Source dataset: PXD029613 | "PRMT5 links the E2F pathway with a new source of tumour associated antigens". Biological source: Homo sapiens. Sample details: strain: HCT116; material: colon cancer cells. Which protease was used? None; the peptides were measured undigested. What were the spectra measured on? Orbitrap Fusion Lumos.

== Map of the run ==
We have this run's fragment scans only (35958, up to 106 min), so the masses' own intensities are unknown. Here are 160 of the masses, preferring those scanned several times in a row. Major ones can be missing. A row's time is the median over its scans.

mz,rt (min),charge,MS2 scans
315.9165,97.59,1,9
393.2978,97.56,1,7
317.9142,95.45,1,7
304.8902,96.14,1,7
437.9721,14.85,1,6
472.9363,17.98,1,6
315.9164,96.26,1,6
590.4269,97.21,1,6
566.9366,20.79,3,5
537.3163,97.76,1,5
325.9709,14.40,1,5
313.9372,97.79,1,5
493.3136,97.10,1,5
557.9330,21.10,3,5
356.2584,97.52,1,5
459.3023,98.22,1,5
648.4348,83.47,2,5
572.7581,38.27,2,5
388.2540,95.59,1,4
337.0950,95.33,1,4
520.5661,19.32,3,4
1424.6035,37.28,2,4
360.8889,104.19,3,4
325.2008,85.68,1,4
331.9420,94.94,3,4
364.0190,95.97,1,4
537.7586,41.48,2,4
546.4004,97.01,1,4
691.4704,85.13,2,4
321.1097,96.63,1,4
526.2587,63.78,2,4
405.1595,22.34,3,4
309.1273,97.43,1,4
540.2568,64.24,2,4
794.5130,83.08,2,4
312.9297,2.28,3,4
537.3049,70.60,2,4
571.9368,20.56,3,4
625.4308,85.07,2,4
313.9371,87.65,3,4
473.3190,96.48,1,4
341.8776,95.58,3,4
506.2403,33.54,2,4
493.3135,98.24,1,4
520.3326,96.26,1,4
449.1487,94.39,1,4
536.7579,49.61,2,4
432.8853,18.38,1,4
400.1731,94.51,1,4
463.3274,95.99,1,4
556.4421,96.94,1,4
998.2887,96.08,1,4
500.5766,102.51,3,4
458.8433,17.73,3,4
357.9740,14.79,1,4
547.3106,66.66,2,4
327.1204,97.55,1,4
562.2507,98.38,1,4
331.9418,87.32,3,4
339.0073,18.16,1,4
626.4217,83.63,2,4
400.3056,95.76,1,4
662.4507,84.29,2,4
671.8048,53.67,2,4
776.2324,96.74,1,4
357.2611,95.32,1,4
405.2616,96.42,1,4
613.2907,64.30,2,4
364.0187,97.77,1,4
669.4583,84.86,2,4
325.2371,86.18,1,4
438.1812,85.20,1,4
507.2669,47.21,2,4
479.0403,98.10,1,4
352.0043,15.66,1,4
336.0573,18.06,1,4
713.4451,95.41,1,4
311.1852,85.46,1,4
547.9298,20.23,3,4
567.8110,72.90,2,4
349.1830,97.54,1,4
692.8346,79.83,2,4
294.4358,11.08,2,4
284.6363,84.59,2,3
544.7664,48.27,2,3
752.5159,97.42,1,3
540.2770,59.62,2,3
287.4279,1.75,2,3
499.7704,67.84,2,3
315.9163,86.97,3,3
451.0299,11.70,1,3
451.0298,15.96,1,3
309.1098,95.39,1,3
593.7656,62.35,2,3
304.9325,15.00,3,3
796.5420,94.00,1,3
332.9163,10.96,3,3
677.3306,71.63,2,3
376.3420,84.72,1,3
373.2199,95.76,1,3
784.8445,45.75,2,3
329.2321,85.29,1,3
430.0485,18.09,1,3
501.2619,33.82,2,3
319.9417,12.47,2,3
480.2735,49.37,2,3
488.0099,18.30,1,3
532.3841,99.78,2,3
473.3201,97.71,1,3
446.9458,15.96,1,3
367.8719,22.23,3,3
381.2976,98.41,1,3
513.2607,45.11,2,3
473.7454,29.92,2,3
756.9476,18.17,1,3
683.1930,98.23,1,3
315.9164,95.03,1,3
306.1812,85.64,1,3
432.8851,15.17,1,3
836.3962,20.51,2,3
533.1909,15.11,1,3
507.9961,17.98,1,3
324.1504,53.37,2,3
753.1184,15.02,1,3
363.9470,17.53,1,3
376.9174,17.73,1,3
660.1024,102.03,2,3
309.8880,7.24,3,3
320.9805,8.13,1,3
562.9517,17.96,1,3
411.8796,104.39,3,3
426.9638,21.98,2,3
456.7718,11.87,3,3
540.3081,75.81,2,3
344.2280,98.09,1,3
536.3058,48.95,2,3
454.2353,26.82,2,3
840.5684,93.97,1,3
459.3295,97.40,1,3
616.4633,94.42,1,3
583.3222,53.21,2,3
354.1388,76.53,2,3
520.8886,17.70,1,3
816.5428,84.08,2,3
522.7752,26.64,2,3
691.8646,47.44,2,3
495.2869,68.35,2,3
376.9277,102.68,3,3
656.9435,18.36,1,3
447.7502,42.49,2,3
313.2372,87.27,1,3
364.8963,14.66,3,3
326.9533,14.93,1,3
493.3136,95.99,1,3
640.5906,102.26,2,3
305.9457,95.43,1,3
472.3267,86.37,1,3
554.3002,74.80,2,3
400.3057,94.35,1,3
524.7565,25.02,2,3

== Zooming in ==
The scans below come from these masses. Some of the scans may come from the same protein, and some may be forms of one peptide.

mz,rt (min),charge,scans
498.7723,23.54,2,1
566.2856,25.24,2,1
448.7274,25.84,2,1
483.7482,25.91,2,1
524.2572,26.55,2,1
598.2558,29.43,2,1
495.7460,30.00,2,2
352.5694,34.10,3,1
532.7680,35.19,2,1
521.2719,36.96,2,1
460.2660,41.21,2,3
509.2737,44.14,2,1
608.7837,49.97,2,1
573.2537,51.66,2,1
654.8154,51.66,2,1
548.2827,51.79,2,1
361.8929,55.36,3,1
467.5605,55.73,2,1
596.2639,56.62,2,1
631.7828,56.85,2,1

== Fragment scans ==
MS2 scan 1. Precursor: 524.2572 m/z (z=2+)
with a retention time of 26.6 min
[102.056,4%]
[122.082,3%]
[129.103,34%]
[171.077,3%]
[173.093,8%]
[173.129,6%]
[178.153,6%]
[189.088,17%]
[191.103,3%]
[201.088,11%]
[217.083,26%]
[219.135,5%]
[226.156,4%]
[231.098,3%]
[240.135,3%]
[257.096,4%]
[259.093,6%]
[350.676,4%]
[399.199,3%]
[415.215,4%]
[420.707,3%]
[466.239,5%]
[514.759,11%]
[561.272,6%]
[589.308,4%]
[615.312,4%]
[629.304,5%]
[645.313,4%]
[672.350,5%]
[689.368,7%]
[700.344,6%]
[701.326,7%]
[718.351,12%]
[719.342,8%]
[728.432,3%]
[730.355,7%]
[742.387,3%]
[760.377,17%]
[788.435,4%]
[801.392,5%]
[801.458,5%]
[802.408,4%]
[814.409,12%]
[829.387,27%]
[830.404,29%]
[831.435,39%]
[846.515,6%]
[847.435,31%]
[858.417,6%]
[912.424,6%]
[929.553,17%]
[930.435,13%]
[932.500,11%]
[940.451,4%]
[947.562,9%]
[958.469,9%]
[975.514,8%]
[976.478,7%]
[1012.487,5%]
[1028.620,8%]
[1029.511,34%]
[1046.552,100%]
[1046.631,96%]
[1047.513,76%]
Fragment matches:
| m/z | ion |
|---|---|
| 102.056 | immonium E |
| 189.088 | a2 |
| 201.088 | y2-17 |
| 217.083 | b2 |
| 350.676 | y6-18^2+ |
| 589.308 | y5 |
| 615.312 | b5 |
| 700.344 | y6-18 |
| 701.326 | y6-17 |
| 718.351 | y6 |
| 802.408 | a7 |
| 814.409 | y7-17 |
| 830.404 | b7 |
| 831.435 | y7 |
| 940.451 | b8-18 |
| 958.469 | b8 |
| 1047.513 | parent |
Match: SELERSQQA [high, 99%]

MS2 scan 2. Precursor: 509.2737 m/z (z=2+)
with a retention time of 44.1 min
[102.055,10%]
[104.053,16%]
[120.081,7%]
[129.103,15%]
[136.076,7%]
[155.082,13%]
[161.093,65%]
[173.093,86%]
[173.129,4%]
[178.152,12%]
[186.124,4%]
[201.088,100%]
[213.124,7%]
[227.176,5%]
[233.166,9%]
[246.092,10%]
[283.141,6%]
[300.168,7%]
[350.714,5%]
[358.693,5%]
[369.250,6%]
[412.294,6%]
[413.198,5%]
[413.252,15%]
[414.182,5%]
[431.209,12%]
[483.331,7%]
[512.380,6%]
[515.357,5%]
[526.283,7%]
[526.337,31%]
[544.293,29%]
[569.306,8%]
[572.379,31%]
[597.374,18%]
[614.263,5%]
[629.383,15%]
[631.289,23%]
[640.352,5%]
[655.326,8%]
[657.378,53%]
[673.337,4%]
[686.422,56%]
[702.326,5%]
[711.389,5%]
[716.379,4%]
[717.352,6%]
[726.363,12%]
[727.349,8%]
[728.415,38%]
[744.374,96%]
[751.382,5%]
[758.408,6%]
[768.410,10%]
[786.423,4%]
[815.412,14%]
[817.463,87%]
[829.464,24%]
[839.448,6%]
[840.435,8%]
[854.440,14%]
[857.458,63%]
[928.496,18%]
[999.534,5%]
Fragment matches:
| m/z | ion |
|---|---|
| 102.055 | immonium E |
| 104.053 | immonium M |
| 161.093 | y2 |
| 173.093 | a2 |
| 186.124 | GK internal |
| 201.088 | b2 |
| 227.176 | LI internal |
| 246.092 | MN internal |
| 300.168 | NGK internal |
| 369.250 | y4-18 |
| 412.294 | GKLI internal |
| 413.252 | NGKL internal |
| 431.209 | MNGK internal |
| 515.357 | y5 |
| 572.379 | y6 |
| 614.263 | b6-17 |
| 631.289 | b6 |
| 686.422 | y7 |
| 716.379 | a7 |
| 726.363 | b7-18 |
| 727.349 | b7-17 |
| 744.374 | b7 |
| 817.463 | y8 |
| 829.464 | a8 |
| 839.448 | b8-18 |
| 840.435 | b8-17 |
| 857.458 | b8 |
| 928.496 | b9 |
Match: AEMNGKLIAA [high, 99%]

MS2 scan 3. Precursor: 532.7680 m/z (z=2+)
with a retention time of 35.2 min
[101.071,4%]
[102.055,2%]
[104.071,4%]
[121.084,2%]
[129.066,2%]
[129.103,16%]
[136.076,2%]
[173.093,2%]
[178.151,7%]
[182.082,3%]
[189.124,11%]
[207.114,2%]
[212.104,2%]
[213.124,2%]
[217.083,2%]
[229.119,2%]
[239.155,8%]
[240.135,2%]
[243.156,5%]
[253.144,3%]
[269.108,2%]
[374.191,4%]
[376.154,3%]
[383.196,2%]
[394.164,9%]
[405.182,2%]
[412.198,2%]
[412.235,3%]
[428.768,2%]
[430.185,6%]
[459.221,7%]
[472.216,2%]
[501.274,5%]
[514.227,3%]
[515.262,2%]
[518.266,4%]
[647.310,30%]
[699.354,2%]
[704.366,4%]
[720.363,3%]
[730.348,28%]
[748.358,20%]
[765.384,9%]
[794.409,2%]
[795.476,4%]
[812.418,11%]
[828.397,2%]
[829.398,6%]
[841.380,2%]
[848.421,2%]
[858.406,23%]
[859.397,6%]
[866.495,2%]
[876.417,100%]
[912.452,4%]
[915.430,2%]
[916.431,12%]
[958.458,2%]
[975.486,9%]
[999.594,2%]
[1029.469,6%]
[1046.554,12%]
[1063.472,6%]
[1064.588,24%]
Fragment matches:
| m/z | ion |
|---|---|
| 101.071 | immonium Q |
| 102.055 | immonium E |
| 189.124 | y2 |
| 240.135 | b2-18 |
| 405.182 | b3 |
| 518.266 | b4 |
| 647.310 | b5 |
| 720.363 | a6 |
| 730.348 | b6-18 |
| 748.358 | b6 |
| 812.418 | b7-64 |
| 848.421 | a7 |
| 858.406 | b7-18 |
| 859.397 | b7-17 |
| 876.417 | b7 |
| 958.458 | b8-17 |
| 975.486 | b8 |
Match: KEM(ox)LETQVA [high, 99%]

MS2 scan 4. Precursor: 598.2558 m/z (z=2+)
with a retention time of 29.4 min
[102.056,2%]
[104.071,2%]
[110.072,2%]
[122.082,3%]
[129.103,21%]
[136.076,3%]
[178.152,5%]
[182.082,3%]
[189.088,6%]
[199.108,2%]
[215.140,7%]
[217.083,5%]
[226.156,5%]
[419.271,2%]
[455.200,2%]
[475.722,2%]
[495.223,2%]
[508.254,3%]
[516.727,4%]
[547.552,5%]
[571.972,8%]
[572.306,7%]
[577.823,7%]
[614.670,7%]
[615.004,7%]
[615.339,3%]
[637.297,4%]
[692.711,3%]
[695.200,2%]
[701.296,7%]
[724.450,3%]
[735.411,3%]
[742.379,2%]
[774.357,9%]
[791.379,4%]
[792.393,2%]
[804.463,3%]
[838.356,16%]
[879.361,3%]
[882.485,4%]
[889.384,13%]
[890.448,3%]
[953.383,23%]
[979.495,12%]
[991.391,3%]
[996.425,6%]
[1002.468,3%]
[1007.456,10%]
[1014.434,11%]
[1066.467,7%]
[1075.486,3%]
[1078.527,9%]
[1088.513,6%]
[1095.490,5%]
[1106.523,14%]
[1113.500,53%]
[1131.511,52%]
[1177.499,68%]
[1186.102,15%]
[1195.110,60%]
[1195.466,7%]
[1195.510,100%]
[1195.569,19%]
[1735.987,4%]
Fragment matches:
| m/z | ion |
|---|---|
| 102.056 | a1 |
| 110.072 | immonium H |
| 136.076 | immonium Y |
| 182.082 | y1 |
| 215.140 | a2 |
| 455.200 | b7-18^2+ |
| 495.223 | b4 |
| 508.254 | y4-64 |
| 637.297 | y5-64 |
| 701.296 | y5 |
| 774.357 | y6-64 |
| 838.356 | y6 |
| 889.384 | y7-64 |
| 953.383 | y7 |
| 996.425 | b8-18 |
| 1002.468 | y8-64 |
| 1014.434 | b8 |
| 1066.467 | y8 |
| 1195.510 | parent |
Match: ELDHERM(ox)SY [fairly high, 90%]

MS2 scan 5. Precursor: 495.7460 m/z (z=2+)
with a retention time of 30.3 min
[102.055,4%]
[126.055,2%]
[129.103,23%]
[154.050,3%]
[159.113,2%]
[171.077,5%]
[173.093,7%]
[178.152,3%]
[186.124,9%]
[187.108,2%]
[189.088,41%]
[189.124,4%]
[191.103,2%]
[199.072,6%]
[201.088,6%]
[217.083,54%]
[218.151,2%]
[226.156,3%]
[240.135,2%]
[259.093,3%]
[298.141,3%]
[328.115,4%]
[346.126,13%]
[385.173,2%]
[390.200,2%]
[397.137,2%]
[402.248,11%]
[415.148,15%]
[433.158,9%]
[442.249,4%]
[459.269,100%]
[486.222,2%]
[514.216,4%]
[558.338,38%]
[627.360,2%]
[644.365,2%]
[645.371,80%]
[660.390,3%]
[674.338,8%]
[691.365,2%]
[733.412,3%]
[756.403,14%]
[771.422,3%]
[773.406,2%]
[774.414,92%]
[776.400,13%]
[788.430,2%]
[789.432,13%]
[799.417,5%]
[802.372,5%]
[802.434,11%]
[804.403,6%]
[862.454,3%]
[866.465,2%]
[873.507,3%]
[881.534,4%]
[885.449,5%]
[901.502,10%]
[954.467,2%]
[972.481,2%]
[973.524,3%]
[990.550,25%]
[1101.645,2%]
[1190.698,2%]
Fragment matches:
| m/z | ion |
|---|---|
| 102.055 | immonium E |
| 159.113 | SV-28 internal |
| 187.108 | SV internal |
| 189.088 | a2 |
| 189.124 | y2 |
| 199.072 | b2-18 |
| 217.083 | b2 |
| 259.093 | EE internal |
| 328.115 | b3-18 |
| 346.126 | b3 |
| 402.248 | y4 |
| 415.148 | b4-18 |
| 433.158 | b4 |
| 459.269 | y5 |
| 514.216 | b5-18 |
| 558.338 | y6 |
| 627.360 | y7-18 |
| 645.371 | y7 |
| 756.403 | y8-18 |
| 774.414 | y8 |
| 802.372 | b8 |
| 885.449 | y9-18 |
Match: SEESVGGRVA [high, 99%]

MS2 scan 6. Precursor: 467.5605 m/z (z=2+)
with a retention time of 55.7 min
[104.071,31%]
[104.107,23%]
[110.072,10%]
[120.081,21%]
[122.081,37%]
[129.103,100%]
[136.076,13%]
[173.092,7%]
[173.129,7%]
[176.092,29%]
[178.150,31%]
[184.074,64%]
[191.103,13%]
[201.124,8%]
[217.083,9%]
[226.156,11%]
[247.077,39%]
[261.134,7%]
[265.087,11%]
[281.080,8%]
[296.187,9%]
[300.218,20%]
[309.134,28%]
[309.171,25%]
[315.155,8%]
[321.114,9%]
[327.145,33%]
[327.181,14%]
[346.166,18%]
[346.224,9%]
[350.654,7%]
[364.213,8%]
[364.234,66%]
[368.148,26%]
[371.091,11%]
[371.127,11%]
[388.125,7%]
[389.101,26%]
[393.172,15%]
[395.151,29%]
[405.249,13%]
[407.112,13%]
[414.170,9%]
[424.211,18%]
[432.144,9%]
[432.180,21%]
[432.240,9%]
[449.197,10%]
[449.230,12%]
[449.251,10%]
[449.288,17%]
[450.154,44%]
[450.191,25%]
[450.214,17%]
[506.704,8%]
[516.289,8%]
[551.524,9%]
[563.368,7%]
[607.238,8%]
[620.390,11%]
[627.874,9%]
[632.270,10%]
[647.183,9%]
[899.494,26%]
Fragment matches: no assignments
Match: no peptide assigned

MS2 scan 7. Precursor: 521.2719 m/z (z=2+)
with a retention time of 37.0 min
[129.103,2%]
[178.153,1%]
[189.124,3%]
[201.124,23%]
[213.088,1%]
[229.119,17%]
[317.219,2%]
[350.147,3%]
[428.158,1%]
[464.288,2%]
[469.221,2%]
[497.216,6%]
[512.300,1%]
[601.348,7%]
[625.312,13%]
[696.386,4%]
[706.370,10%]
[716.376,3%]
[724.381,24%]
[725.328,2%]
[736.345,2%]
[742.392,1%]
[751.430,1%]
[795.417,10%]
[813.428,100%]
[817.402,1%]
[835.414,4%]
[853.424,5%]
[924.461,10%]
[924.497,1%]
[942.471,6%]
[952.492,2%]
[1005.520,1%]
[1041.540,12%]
Fragment matches:
| m/z | ion |
|---|---|
| 189.124 | y2 |
| 201.124 | a2 |
| 213.088 | PD internal |
| 229.119 | b2 |
| 317.219 | y3 |
| 350.147 | PDH internal |
| 464.288 | y4 |
| 497.216 | PDHF internal |
| 512.300 | HFKV internal |
| 601.348 | y5 |
| 625.312 | PDHFK internal |
| 716.376 | y6 |
| 724.381 | PDHFKV internal |
| 725.328 | b6 |
| 795.417 | y7-18 |
| 813.428 | y7 |
| 835.414 | b7-18 |
| 853.424 | b7 |
| 924.461 | y8-18 |
| 924.497 | a8 |
| 942.471 | y8 |
| 952.492 | b8 |
| 1041.540 | parent |
Match: VEPDHFKVA [high, 99%]

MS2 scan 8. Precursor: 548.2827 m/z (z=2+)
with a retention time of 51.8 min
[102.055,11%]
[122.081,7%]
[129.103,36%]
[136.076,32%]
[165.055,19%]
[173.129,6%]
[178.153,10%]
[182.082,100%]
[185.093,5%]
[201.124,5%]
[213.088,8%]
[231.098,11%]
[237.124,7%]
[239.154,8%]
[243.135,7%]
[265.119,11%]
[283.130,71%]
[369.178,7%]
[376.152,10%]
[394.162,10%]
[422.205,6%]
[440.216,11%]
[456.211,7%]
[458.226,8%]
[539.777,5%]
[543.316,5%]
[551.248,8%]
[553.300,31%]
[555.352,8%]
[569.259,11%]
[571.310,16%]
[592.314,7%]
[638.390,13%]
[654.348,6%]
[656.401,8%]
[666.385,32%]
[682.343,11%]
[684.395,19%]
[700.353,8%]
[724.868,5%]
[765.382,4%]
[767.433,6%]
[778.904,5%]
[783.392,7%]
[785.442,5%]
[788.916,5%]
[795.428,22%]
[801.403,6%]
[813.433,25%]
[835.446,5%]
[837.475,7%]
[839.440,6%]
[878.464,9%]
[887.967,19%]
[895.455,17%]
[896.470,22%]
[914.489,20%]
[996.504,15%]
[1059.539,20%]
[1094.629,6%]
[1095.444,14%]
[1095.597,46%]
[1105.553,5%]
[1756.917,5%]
Fragment matches:
| m/z | ion |
|---|---|
| 102.055 | a1 |
| 136.076 | immonium Y |
| 182.082 | y1 |
| 231.098 | a2 |
| 243.135 | IE internal |
| 265.119 | y2-18 |
| 283.130 | y2 |
| 369.178 | b3-18 |
| 394.162 | y3-18 |
| 440.216 | b4-18 |
| 458.226 | b4 |
| 543.316 | a5 |
| 553.300 | b5-18 |
| 571.310 | b5 |
| 656.401 | a6 |
| 666.385 | b6-18 |
| 684.395 | b6 |
| 785.442 | a7 |
| 795.428 | b7-18 |
| 813.433 | b7 |
| 837.475 | y7 |
| 896.470 | b8-18 |
| 914.489 | b8 |
Match: EEKALIETY [high, 99%]

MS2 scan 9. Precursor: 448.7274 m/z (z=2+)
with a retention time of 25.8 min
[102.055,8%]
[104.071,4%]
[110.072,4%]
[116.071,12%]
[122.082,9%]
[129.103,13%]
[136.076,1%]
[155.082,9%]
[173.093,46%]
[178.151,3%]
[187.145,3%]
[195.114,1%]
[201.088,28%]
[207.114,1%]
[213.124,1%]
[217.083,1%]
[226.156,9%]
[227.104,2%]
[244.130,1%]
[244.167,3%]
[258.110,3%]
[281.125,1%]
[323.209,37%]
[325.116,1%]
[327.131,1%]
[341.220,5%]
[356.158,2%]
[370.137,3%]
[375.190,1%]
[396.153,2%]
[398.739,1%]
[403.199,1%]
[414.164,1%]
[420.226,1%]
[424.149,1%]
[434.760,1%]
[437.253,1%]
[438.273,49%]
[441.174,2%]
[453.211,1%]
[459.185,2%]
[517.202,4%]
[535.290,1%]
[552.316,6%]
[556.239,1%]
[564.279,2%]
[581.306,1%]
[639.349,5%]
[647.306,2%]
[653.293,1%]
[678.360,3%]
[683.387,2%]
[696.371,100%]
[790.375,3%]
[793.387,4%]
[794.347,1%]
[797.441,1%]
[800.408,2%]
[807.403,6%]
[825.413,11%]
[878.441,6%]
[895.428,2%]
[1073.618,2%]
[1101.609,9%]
Fragment matches:
| m/z | ion |
|---|---|
| 102.055 | immonium E |
| 116.071 | y1 |
| 173.093 | a2 |
| 195.114 | PP internal |
| 201.088 | b2 |
| 226.156 | y2-18 |
| 244.167 | y2 |
| 258.110 | b3 |
| 323.209 | y3-18 |
| 327.131 | b4-18 |
| 341.220 | y3 |
| 356.158 | GSNP internal |
| 437.253 | NPPK internal |
| 438.273 | y4 |
| 441.174 | b5-18 |
| 459.185 | b5 |
| 535.290 | y5-17 |
| 552.316 | y5 |
| 556.239 | b6 |
| 639.349 | y6 |
| 653.293 | b7 |
| 678.360 | y7-18 |
| 696.371 | y7 |
| 807.403 | y8-18 |
| 825.413 | y8 |
Match: AEGSNPPKP [high, 99%]

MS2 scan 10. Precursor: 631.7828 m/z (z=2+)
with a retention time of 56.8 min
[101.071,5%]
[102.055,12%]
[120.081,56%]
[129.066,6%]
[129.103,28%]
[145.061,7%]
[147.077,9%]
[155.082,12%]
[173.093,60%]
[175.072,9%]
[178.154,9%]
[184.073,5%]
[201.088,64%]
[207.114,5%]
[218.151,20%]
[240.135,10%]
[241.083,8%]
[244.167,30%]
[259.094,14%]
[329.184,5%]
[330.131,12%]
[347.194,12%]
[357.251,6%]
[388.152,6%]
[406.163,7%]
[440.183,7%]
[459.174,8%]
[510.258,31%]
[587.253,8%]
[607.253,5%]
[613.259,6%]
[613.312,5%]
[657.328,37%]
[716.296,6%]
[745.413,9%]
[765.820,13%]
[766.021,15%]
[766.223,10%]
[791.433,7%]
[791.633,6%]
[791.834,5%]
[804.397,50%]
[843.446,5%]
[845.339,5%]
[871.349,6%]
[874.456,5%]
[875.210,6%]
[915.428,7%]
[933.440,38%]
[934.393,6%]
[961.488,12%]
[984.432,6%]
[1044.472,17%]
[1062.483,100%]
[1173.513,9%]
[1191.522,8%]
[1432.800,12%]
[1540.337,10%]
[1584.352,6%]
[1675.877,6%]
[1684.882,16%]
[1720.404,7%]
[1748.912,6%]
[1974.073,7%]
Fragment matches:
| m/z | ion |
|---|---|
| 102.055 | immonium E |
| 120.081 | immonium F |
| 173.093 | a2 |
| 201.088 | b2 |
| 218.151 | y2 |
| 241.083 | EE-18 internal |
| 259.094 | EE internal |
| 329.184 | y3-18 |
| 330.131 | b3 |
| 347.194 | y3 |
| 388.152 | EEF-18 internal |
| 406.163 | EEF internal |
| 440.183 | FYE internal |
| 459.174 | b4 |
| 510.258 | y4 |
| 587.253 | EFFY internal |
| 657.328 | y5 |
| 804.397 | y6 |
| 915.428 | y7-18 |
| 933.440 | y7 |
| 1044.472 | y8-18 |
| 1062.483 | y8 |
| 1173.513 | b9 |
| 1191.522 | y9 |
Match: AEEEFFYEKA [high, 99%]

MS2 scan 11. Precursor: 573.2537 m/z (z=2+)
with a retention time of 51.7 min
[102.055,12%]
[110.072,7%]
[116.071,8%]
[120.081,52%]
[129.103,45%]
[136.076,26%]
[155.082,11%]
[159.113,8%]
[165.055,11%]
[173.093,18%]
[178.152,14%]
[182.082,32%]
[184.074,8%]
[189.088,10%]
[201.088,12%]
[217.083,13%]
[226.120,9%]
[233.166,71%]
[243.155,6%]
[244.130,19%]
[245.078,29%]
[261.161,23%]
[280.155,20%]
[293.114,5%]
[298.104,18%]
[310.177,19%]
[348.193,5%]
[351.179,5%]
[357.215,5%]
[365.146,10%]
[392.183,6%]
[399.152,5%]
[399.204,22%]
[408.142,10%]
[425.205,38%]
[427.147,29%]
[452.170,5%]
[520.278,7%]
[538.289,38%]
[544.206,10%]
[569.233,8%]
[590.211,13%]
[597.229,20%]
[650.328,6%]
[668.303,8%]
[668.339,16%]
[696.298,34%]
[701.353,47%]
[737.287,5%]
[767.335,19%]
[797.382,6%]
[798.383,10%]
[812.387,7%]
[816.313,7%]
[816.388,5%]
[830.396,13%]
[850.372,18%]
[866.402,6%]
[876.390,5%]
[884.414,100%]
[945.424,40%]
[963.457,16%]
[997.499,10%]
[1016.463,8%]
Fragment matches:
| m/z | ion |
|---|---|
| 102.055 | a1 |
| 136.076 | immonium Y |
| 173.093 | a2 |
| 182.082 | y1 |
| 201.088 | b2 |
| 298.104 | b3-18 |
| 310.177 | y2 |
| 351.179 | y5^2+ |
| 357.215 | LDK internal |
| 392.183 | YLD internal |
| 408.142 | DEY internal |
| 425.205 | y3 |
| 427.147 | b4-18 |
| 520.278 | y4-18 |
| 538.289 | y4 |
| 590.211 | b5-18 |
| 701.353 | y5 |
| 812.387 | y6-18 |
| 830.396 | y6 |
| 945.424 | y7 |
| 1016.463 | y8 |
Match: EADEYLDKY [high, 99%]

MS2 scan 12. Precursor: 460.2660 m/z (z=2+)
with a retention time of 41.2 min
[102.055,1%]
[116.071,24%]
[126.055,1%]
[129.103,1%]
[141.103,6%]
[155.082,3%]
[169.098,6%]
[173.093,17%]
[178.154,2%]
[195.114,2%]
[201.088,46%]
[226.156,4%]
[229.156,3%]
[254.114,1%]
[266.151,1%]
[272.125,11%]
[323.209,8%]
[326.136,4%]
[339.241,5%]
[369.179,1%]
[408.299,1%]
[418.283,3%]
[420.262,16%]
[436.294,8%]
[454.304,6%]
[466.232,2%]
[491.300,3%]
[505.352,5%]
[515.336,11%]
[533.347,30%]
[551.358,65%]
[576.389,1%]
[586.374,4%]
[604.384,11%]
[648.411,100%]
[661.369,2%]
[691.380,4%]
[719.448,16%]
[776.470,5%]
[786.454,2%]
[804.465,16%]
Fragment matches:
| m/z | ion |
|---|---|
| 102.055 | immonium E |
| 116.071 | y1 |
| 141.103 | AP-28 internal |
| 169.098 | AP internal |
| 173.093 | a2 |
| 195.114 | PP internal |
| 201.088 | b2 |
| 226.156 | PK internal |
| 229.156 | y2 |
| 254.114 | b3-18 |
| 266.151 | APP internal |
| 272.125 | b3 |
| 323.209 | PPK internal |
| 339.241 | y3-18 |
| 369.179 | b4 |
| 420.262 | PPPK internal |
| 436.294 | y4-18 |
| 454.304 | y4 |
| 466.232 | b5 |
| 533.347 | PPPKI internal |
| 551.358 | y5 |
| 648.411 | y6 |
| 691.380 | b7 |
| 719.448 | y7 |
| 776.470 | a8 |
| 786.454 | b8-18 |
| 804.465 | b8 |
Match: AEAPPPKIP [high, 99%]

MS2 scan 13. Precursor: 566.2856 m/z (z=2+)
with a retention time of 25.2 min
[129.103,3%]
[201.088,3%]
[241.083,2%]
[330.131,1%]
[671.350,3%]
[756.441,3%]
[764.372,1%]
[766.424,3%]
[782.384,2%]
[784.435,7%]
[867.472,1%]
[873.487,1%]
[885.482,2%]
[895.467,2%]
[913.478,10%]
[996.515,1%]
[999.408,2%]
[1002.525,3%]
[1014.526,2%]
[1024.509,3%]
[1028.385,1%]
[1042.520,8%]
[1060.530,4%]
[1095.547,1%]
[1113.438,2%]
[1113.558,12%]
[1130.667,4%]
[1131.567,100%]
Fragment matches:
| m/z | ion |
|---|---|
| 201.088 | y2-18 |
| 241.083 | b2-18 |
| 330.131 | y3-18 |
| 671.350 | b5 |
| 756.441 | a6 |
| 766.424 | b6-18 |
| 784.435 | b6 |
| 873.487 | y7 |
| 885.482 | a7 |
| 895.467 | b7-18 |
| 913.478 | b7 |
| 1002.525 | y8 |
| 1014.526 | a8 |
| 1024.509 | b8-18 |
| 1042.520 | b8 |
| 1131.567 | parent |
Match: EERQKIEEA [high, 99%]

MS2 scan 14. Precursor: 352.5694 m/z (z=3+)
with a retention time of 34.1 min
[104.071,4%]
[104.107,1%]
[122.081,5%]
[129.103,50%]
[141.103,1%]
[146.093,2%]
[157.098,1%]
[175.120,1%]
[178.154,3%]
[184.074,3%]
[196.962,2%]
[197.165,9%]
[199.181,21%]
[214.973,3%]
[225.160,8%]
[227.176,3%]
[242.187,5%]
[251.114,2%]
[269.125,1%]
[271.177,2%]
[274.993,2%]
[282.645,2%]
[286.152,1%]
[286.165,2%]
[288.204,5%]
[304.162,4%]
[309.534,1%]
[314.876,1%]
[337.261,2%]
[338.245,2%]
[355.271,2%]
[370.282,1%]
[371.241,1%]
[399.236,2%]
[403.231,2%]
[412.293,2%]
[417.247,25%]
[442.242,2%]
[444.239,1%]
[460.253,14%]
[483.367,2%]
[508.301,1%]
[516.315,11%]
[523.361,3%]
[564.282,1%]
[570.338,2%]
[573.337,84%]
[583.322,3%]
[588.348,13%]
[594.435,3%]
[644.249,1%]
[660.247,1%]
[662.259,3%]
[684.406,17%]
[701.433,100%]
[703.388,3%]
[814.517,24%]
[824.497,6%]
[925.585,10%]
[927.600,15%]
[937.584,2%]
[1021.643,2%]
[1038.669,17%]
Fragment matches:
| m/z | ion |
|---|---|
| 129.103 | GV-28 internal |
| 157.098 | GV internal |
| 199.181 | LI-28 internal |
| 225.160 | b2-17 |
| 227.176 | LI internal |
| 242.187 | b2 |
| 271.177 | y2-17 |
| 286.152 | ER internal |
| 288.204 | y2 |
| 337.261 | b3-18 |
| 338.245 | b3-17 |
| 355.271 | b3 |
| 399.236 | y3-18 |
| 412.293 | LIKG internal |
| 417.247 | y3 |
| 442.242 | GVER internal |
| 483.367 | b4 |
| 516.315 | y4 |
| 523.361 | b5-17 |
| 573.337 | y5 |
| 684.406 | y6-17 |
| 701.433 | y6 |
| 814.517 | y7 |
| 927.600 | y8 |
Match: KLIKGVERL [fairly high, 90%]

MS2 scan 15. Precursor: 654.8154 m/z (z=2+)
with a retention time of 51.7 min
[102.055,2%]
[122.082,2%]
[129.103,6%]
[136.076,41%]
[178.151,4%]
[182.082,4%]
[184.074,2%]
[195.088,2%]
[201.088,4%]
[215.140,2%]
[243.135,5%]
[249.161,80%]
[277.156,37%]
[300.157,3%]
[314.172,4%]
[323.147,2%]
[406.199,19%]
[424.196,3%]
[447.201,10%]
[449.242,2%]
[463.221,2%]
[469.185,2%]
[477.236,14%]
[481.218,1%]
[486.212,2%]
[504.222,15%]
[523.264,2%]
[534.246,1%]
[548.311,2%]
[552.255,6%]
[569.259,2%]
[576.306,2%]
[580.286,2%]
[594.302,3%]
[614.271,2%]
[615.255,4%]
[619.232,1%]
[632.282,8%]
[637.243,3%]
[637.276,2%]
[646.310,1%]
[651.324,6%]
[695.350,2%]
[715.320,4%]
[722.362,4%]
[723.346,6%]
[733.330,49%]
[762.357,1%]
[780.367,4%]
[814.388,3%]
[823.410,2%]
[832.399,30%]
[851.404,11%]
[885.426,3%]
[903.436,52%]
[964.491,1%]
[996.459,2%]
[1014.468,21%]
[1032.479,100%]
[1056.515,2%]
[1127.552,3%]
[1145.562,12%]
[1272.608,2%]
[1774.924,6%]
Fragment matches:
| m/z | ion |
|---|---|
| 102.055 | immonium E |
| 136.076 | immonium Y |
| 182.082 | y1 |
| 195.088 | GH internal |
| 201.088 | EA internal |
| 215.140 | LE-28 internal |
| 243.135 | LE internal |
| 249.161 | a2 |
| 277.156 | b2 |
| 300.157 | EAV internal |
| 314.172 | LEA internal |
| 323.147 | QGH internal |
| 406.199 | b3 |
| 424.196 | TQGH internal |
| 447.201 | y4 |
| 449.242 | a4 |
| 477.236 | b4 |
| 504.222 | y5 |
| 548.311 | a5 |
| 576.306 | b5 |
| 615.255 | y6-17 |
| 632.282 | y6 |
| 646.310 | parent-17^2+ |
| 715.320 | y7-18 |
| 733.330 | y7 |
| 814.388 | y8-18 |
| 832.399 | y8 |
| 885.426 | y9-18 |
| 903.436 | y9 |
| 1014.468 | y10-18 |
| 1032.479 | y10 |
| 1056.515 | b10 |
| 1127.552 | b11 |
| 1145.562 | y11 |
Match: YLEAVTQGHGAY [high, 99%]

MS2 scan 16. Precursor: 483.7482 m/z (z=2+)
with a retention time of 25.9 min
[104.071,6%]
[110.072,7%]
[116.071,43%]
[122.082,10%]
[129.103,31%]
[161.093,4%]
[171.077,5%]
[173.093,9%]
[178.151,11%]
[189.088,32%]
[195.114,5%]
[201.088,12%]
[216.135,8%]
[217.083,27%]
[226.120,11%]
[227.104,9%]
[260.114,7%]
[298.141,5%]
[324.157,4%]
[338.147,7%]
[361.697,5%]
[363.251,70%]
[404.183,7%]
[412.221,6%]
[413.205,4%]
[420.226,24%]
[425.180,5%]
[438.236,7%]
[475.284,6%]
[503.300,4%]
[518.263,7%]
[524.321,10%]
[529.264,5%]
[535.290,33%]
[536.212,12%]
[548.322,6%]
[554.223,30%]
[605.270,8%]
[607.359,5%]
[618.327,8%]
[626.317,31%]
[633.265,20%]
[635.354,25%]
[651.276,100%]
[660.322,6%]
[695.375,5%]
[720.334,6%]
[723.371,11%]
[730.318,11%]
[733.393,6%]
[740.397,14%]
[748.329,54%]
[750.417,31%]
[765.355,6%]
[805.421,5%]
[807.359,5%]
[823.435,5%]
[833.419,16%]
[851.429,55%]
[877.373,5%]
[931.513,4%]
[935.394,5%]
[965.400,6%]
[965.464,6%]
Fragment matches:
| m/z | ion |
|---|---|
| 116.071 | y1 |
| 189.088 | a2 |
| 217.083 | b2 |
| 226.120 | y2-18 |
| 227.104 | y2-17 |
| 324.157 | y3-17 |
| 420.226 | y4-18 |
| 438.236 | y4 |
| 518.263 | y5-17 |
| 529.264 | b5 |
| 535.290 | y5 |
| 626.317 | b6 |
| 695.375 | a7 |
| 723.371 | b7 |
| 733.393 | y7-17 |
| 750.417 | y7 |
| 823.435 | a8 |
| 833.419 | b8-18 |
| 851.429 | b8 |
Match: SESKPPPQP [high, 99%]
Probably co-isolated: AEHSEPPQA, charge 2, m/z 483.22; its peaks: b2 201.088, b3 338.147, y4 412.221, b4 425.180, b5 554.223, b6 651.276, b7 748.329, y7 765.355

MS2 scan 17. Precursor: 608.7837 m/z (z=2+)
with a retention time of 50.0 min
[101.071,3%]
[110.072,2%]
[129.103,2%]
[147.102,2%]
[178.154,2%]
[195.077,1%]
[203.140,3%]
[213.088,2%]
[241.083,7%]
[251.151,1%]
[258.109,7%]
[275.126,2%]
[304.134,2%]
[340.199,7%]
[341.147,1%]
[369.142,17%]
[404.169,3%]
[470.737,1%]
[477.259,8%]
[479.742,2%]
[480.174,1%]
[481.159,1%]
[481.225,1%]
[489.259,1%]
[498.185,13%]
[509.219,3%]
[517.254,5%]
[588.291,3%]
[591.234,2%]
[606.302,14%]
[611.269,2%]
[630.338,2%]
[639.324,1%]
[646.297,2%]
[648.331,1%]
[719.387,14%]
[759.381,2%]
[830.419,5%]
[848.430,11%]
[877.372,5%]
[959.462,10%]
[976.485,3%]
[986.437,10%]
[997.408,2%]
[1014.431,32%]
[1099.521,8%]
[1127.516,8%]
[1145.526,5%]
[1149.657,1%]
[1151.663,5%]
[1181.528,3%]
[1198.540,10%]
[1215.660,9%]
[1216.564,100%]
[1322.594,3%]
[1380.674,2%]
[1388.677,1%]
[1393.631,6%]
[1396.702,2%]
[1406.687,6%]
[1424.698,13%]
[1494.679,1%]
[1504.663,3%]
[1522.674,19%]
Fragment matches:
| m/z | ion |
|---|---|
| 101.071 | immonium Q |
| 110.072 | immonium H |
| 203.140 | y2 |
| 213.088 | a2 |
| 241.083 | b2 |
| 251.151 | HL internal |
| 258.109 | EQ internal |
| 275.126 | HH internal |
| 340.199 | y3 |
| 341.147 | a3 |
| 369.142 | b3 |
| 404.169 | EHH internal |
| 477.259 | y4 |
| 479.742 | y8-18^2+ |
| 480.174 | b4-18 |
| 481.159 | b4-17 |
| 498.185 | b4 |
| 517.254 | IEHH internal |
| 588.291 | y5-18 |
| 606.302 | y5 |
| 611.269 | b5 |
| 719.387 | y6 |
| 830.419 | y7-18 |
| 848.430 | y7 |
| 877.372 | b7 |
| 959.462 | y8-17 |
| 976.485 | y8 |
| 986.437 | a8 |
| 997.408 | b8-17 |
| 1014.431 | b8 |
| 1099.521 | a9 |
| 1127.516 | b9 |
| 1216.564 | parent |
Match: (pyro)-QEQEIEHHLA [high, 99%]

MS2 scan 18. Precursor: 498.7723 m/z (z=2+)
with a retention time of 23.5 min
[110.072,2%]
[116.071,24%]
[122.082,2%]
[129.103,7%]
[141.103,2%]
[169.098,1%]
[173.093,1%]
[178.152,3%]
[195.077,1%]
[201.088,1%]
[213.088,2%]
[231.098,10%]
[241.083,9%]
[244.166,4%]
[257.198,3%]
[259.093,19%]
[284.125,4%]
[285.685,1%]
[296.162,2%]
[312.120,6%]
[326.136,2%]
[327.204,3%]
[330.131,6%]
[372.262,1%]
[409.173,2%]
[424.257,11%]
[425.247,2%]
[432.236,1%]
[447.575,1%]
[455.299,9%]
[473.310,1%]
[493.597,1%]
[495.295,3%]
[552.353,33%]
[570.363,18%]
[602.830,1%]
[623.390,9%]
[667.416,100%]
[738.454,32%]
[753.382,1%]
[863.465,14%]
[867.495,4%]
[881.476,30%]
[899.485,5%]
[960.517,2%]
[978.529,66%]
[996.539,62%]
Fragment matches:
| m/z | ion |
|---|---|
| 116.071 | y1 |
| 141.103 | AP-28 internal |
| 169.098 | AP internal |
| 173.093 | EA-28 internal |
| 201.088 | EA internal |
| 231.098 | a2 |
| 241.083 | b2-18 |
| 244.166 | y2 |
| 257.198 | KK internal |
| 259.093 | b2 |
| 285.685 | y5^2+ |
| 296.162 | PPT internal |
| 312.120 | b3-18 |
| 327.204 | PTK internal |
| 330.131 | b3 |
| 372.262 | y3 |
| 409.173 | b4-18 |
| 424.257 | PPTK internal |
| 425.247 | y8-18^2+ |
| 432.236 | b8-18^2+ |
| 455.299 | y4-18 |
| 473.310 | y4 |
| 552.353 | y5-18 |
| 570.363 | y5 |
| 667.416 | y6 |
| 738.454 | y7 |
| 753.382 | b7 |
| 863.465 | b8-18 |
| 867.495 | y8 |
| 881.476 | b8 |
| 996.539 | parent |
Match: EEAPPTKKP [high, 99%]

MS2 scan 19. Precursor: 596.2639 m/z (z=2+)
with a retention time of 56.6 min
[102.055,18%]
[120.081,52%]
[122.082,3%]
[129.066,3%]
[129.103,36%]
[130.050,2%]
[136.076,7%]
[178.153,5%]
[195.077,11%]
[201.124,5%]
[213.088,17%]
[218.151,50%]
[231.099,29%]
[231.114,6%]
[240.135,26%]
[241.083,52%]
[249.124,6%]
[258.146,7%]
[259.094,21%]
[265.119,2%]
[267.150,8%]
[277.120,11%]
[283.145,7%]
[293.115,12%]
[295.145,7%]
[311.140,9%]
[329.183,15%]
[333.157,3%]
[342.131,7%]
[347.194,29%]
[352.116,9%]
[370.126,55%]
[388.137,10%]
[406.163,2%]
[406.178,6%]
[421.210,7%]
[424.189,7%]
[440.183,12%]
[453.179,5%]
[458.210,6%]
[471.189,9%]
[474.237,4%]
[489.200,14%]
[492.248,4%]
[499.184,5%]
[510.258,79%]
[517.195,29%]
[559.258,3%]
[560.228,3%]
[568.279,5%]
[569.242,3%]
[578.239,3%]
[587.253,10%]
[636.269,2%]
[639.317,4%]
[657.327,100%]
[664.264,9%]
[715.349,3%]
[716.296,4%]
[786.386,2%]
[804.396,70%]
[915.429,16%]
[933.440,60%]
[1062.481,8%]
Compared with scan 10, the neutral mass is about 71.04 Da lighter. Recurring here: that scan's y2, y3, y4, y5, y6, y7 and y8. Moved by the same mass: scan 10's b3 to 259.094 (b2 here), b4 to 388.137 (b3 here).
Fragment matches:
| m/z | ion |
|---|---|
| 102.055 | a1 |
| 120.081 | immonium F |
| 136.076 | immonium Y |
| 201.124 | y2-17 |
| 218.151 | y2 |
| 231.099 | a2 |
| 240.135 | EK-18 internal |
| 241.083 | b2-18 |
| 249.124 | EF-28 internal |
| 258.146 | EK internal |
| 259.094 | b2 |
| 265.119 | YE-28 internal |
| 267.150 | FF-28 internal |
| 277.120 | EF internal |
| 283.145 | FY-28 internal |
| 293.115 | YE internal |
| 295.145 | FF internal |
| 311.140 | FY internal |
| 329.183 | y3-18 |
| 347.194 | y3 |
| 370.126 | b3-18 |
| 388.137 | b3 |
| 406.163 | EEF internal |
| 406.178 | EFF-18 internal |
| 421.210 | YEK internal |
| 424.189 | EFF internal |
| 440.183 | FYE internal |
| 458.210 | FFY internal |
| 492.248 | y4-18 |
| 510.258 | y4 |
| 517.195 | b4-18 |
| 568.279 | FYEK internal |
| 587.253 | EFFY internal |
| 639.317 | y5-18 |
| 657.327 | y5 |
| 664.264 | b5-18 |
| 786.386 | y6-18 |
| 804.396 | y6 |
| 915.429 | y7-18 |
| 933.440 | y7 |
| 1062.481 | y8 |
Match: EEEFFYEKA [high, 99%]

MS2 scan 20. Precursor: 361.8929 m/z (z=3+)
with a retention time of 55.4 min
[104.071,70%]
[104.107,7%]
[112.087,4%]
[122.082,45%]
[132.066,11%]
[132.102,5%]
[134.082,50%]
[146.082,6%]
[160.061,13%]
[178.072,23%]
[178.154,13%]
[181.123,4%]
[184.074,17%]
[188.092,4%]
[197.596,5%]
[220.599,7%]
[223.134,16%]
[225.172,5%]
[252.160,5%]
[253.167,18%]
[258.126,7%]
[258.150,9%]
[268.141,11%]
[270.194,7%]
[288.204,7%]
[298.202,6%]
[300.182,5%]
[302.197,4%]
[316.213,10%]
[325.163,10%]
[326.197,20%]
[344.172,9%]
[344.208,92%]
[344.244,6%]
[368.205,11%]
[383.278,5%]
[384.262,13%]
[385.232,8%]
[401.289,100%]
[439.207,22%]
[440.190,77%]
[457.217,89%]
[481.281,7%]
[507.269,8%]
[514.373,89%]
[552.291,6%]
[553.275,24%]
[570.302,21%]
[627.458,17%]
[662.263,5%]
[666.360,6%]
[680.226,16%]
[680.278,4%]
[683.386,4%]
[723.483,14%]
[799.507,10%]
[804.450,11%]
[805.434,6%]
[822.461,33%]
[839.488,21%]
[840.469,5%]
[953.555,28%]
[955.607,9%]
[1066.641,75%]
Fragment matches:
| m/z | ion |
|---|---|
| 112.087 | immonium R-17 |
| 132.102 | y1 |
| 134.082 | b2-18^2+ |
| 220.599 | b4-17^2+ |
| 268.141 | b2-17 |
| 270.194 | IR internal |
| 325.163 | b3-17 |
| 383.278 | y3-18 |
| 384.262 | y3-17 |
| 401.289 | y3 |
| 439.207 | b4-18 |
| 440.190 | b4-17 |
| 457.217 | b4 |
| 514.373 | y4 |
| 552.291 | b5-18 |
| 553.275 | b5-17 |
| 570.302 | b5 |
| 627.458 | y5 |
| 666.360 | b6-17 |
| 683.386 | b6 |
| 799.507 | y7 |
| 822.461 | b7-17 |
| 839.488 | b7 |
| 955.607 | y8 |
Match: QRGDLIRIL [high, 99%]

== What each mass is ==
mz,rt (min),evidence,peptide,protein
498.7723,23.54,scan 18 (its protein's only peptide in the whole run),EEAPPTKKP,CCNB3 (rests on one peptide)
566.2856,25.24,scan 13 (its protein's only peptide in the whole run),EERQKIEEA,FHOD1 (rests on one peptide)
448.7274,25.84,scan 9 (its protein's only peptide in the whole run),AEGSNPPKP,RB1 (rests on one peptide)
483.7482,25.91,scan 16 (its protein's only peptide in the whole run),SESKPPPQP,PLEKHA7 (rests on one peptide)
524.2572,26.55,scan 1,SELERSQQA,CENPF
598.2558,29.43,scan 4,ELDHERM(ox)SY,MAPK8 (or a close relative)
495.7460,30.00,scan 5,SEESVGGRVA,LIMA1
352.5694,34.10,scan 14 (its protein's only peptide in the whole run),KLIKGVERL,TNKS2 (or a close relative) (rests on one peptide)
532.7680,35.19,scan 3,KEM(ox)LETQVA,CENPF
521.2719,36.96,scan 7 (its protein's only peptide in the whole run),VEPDHFKVA,LGALS3 (rests on one peptide)
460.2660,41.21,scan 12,AEAPPPKIP,MAPK8
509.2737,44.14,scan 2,AEMNGKLIAA,IVNS1ABP
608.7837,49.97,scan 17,(pyro)-QEQEIEHHLA,CCDC50
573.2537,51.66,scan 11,EADEYLDKY,CENPF
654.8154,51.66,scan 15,YLEAVTQGHGAY,PARP4
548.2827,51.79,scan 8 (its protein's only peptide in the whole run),EEKALIETY,KNL1 (rests on one peptide)
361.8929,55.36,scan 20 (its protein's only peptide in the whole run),QRGDLIRIL,SKAP1 (rests on one peptide)
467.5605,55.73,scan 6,unlabelled,-
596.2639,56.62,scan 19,EEEFFYEKA,BCCIP
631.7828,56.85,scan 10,AEEEFFYEKA,BCCIP

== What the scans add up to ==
- Scans 1, 3 and 11: 3 peptides of Centromere protein F (CENPF, P49454). These scans cover residues 123-131, 2856-2864 and 2878-2886 of its 3114 residues.
- Scans 4 and 12: 2 peptides of Mitogen-activated protein kinase 8 (MAPK8, P45983). These scans cover residues 122-130 and 330-338 of its 427 residues. 1 of the peptides could also come from a close relative.
- Scans 10 and 19: 2 peptides of BRCA2 and CDKN1A-interacting protein (BCCIP, Q9P287). These scans cover residues 251-260 of its 314 residues.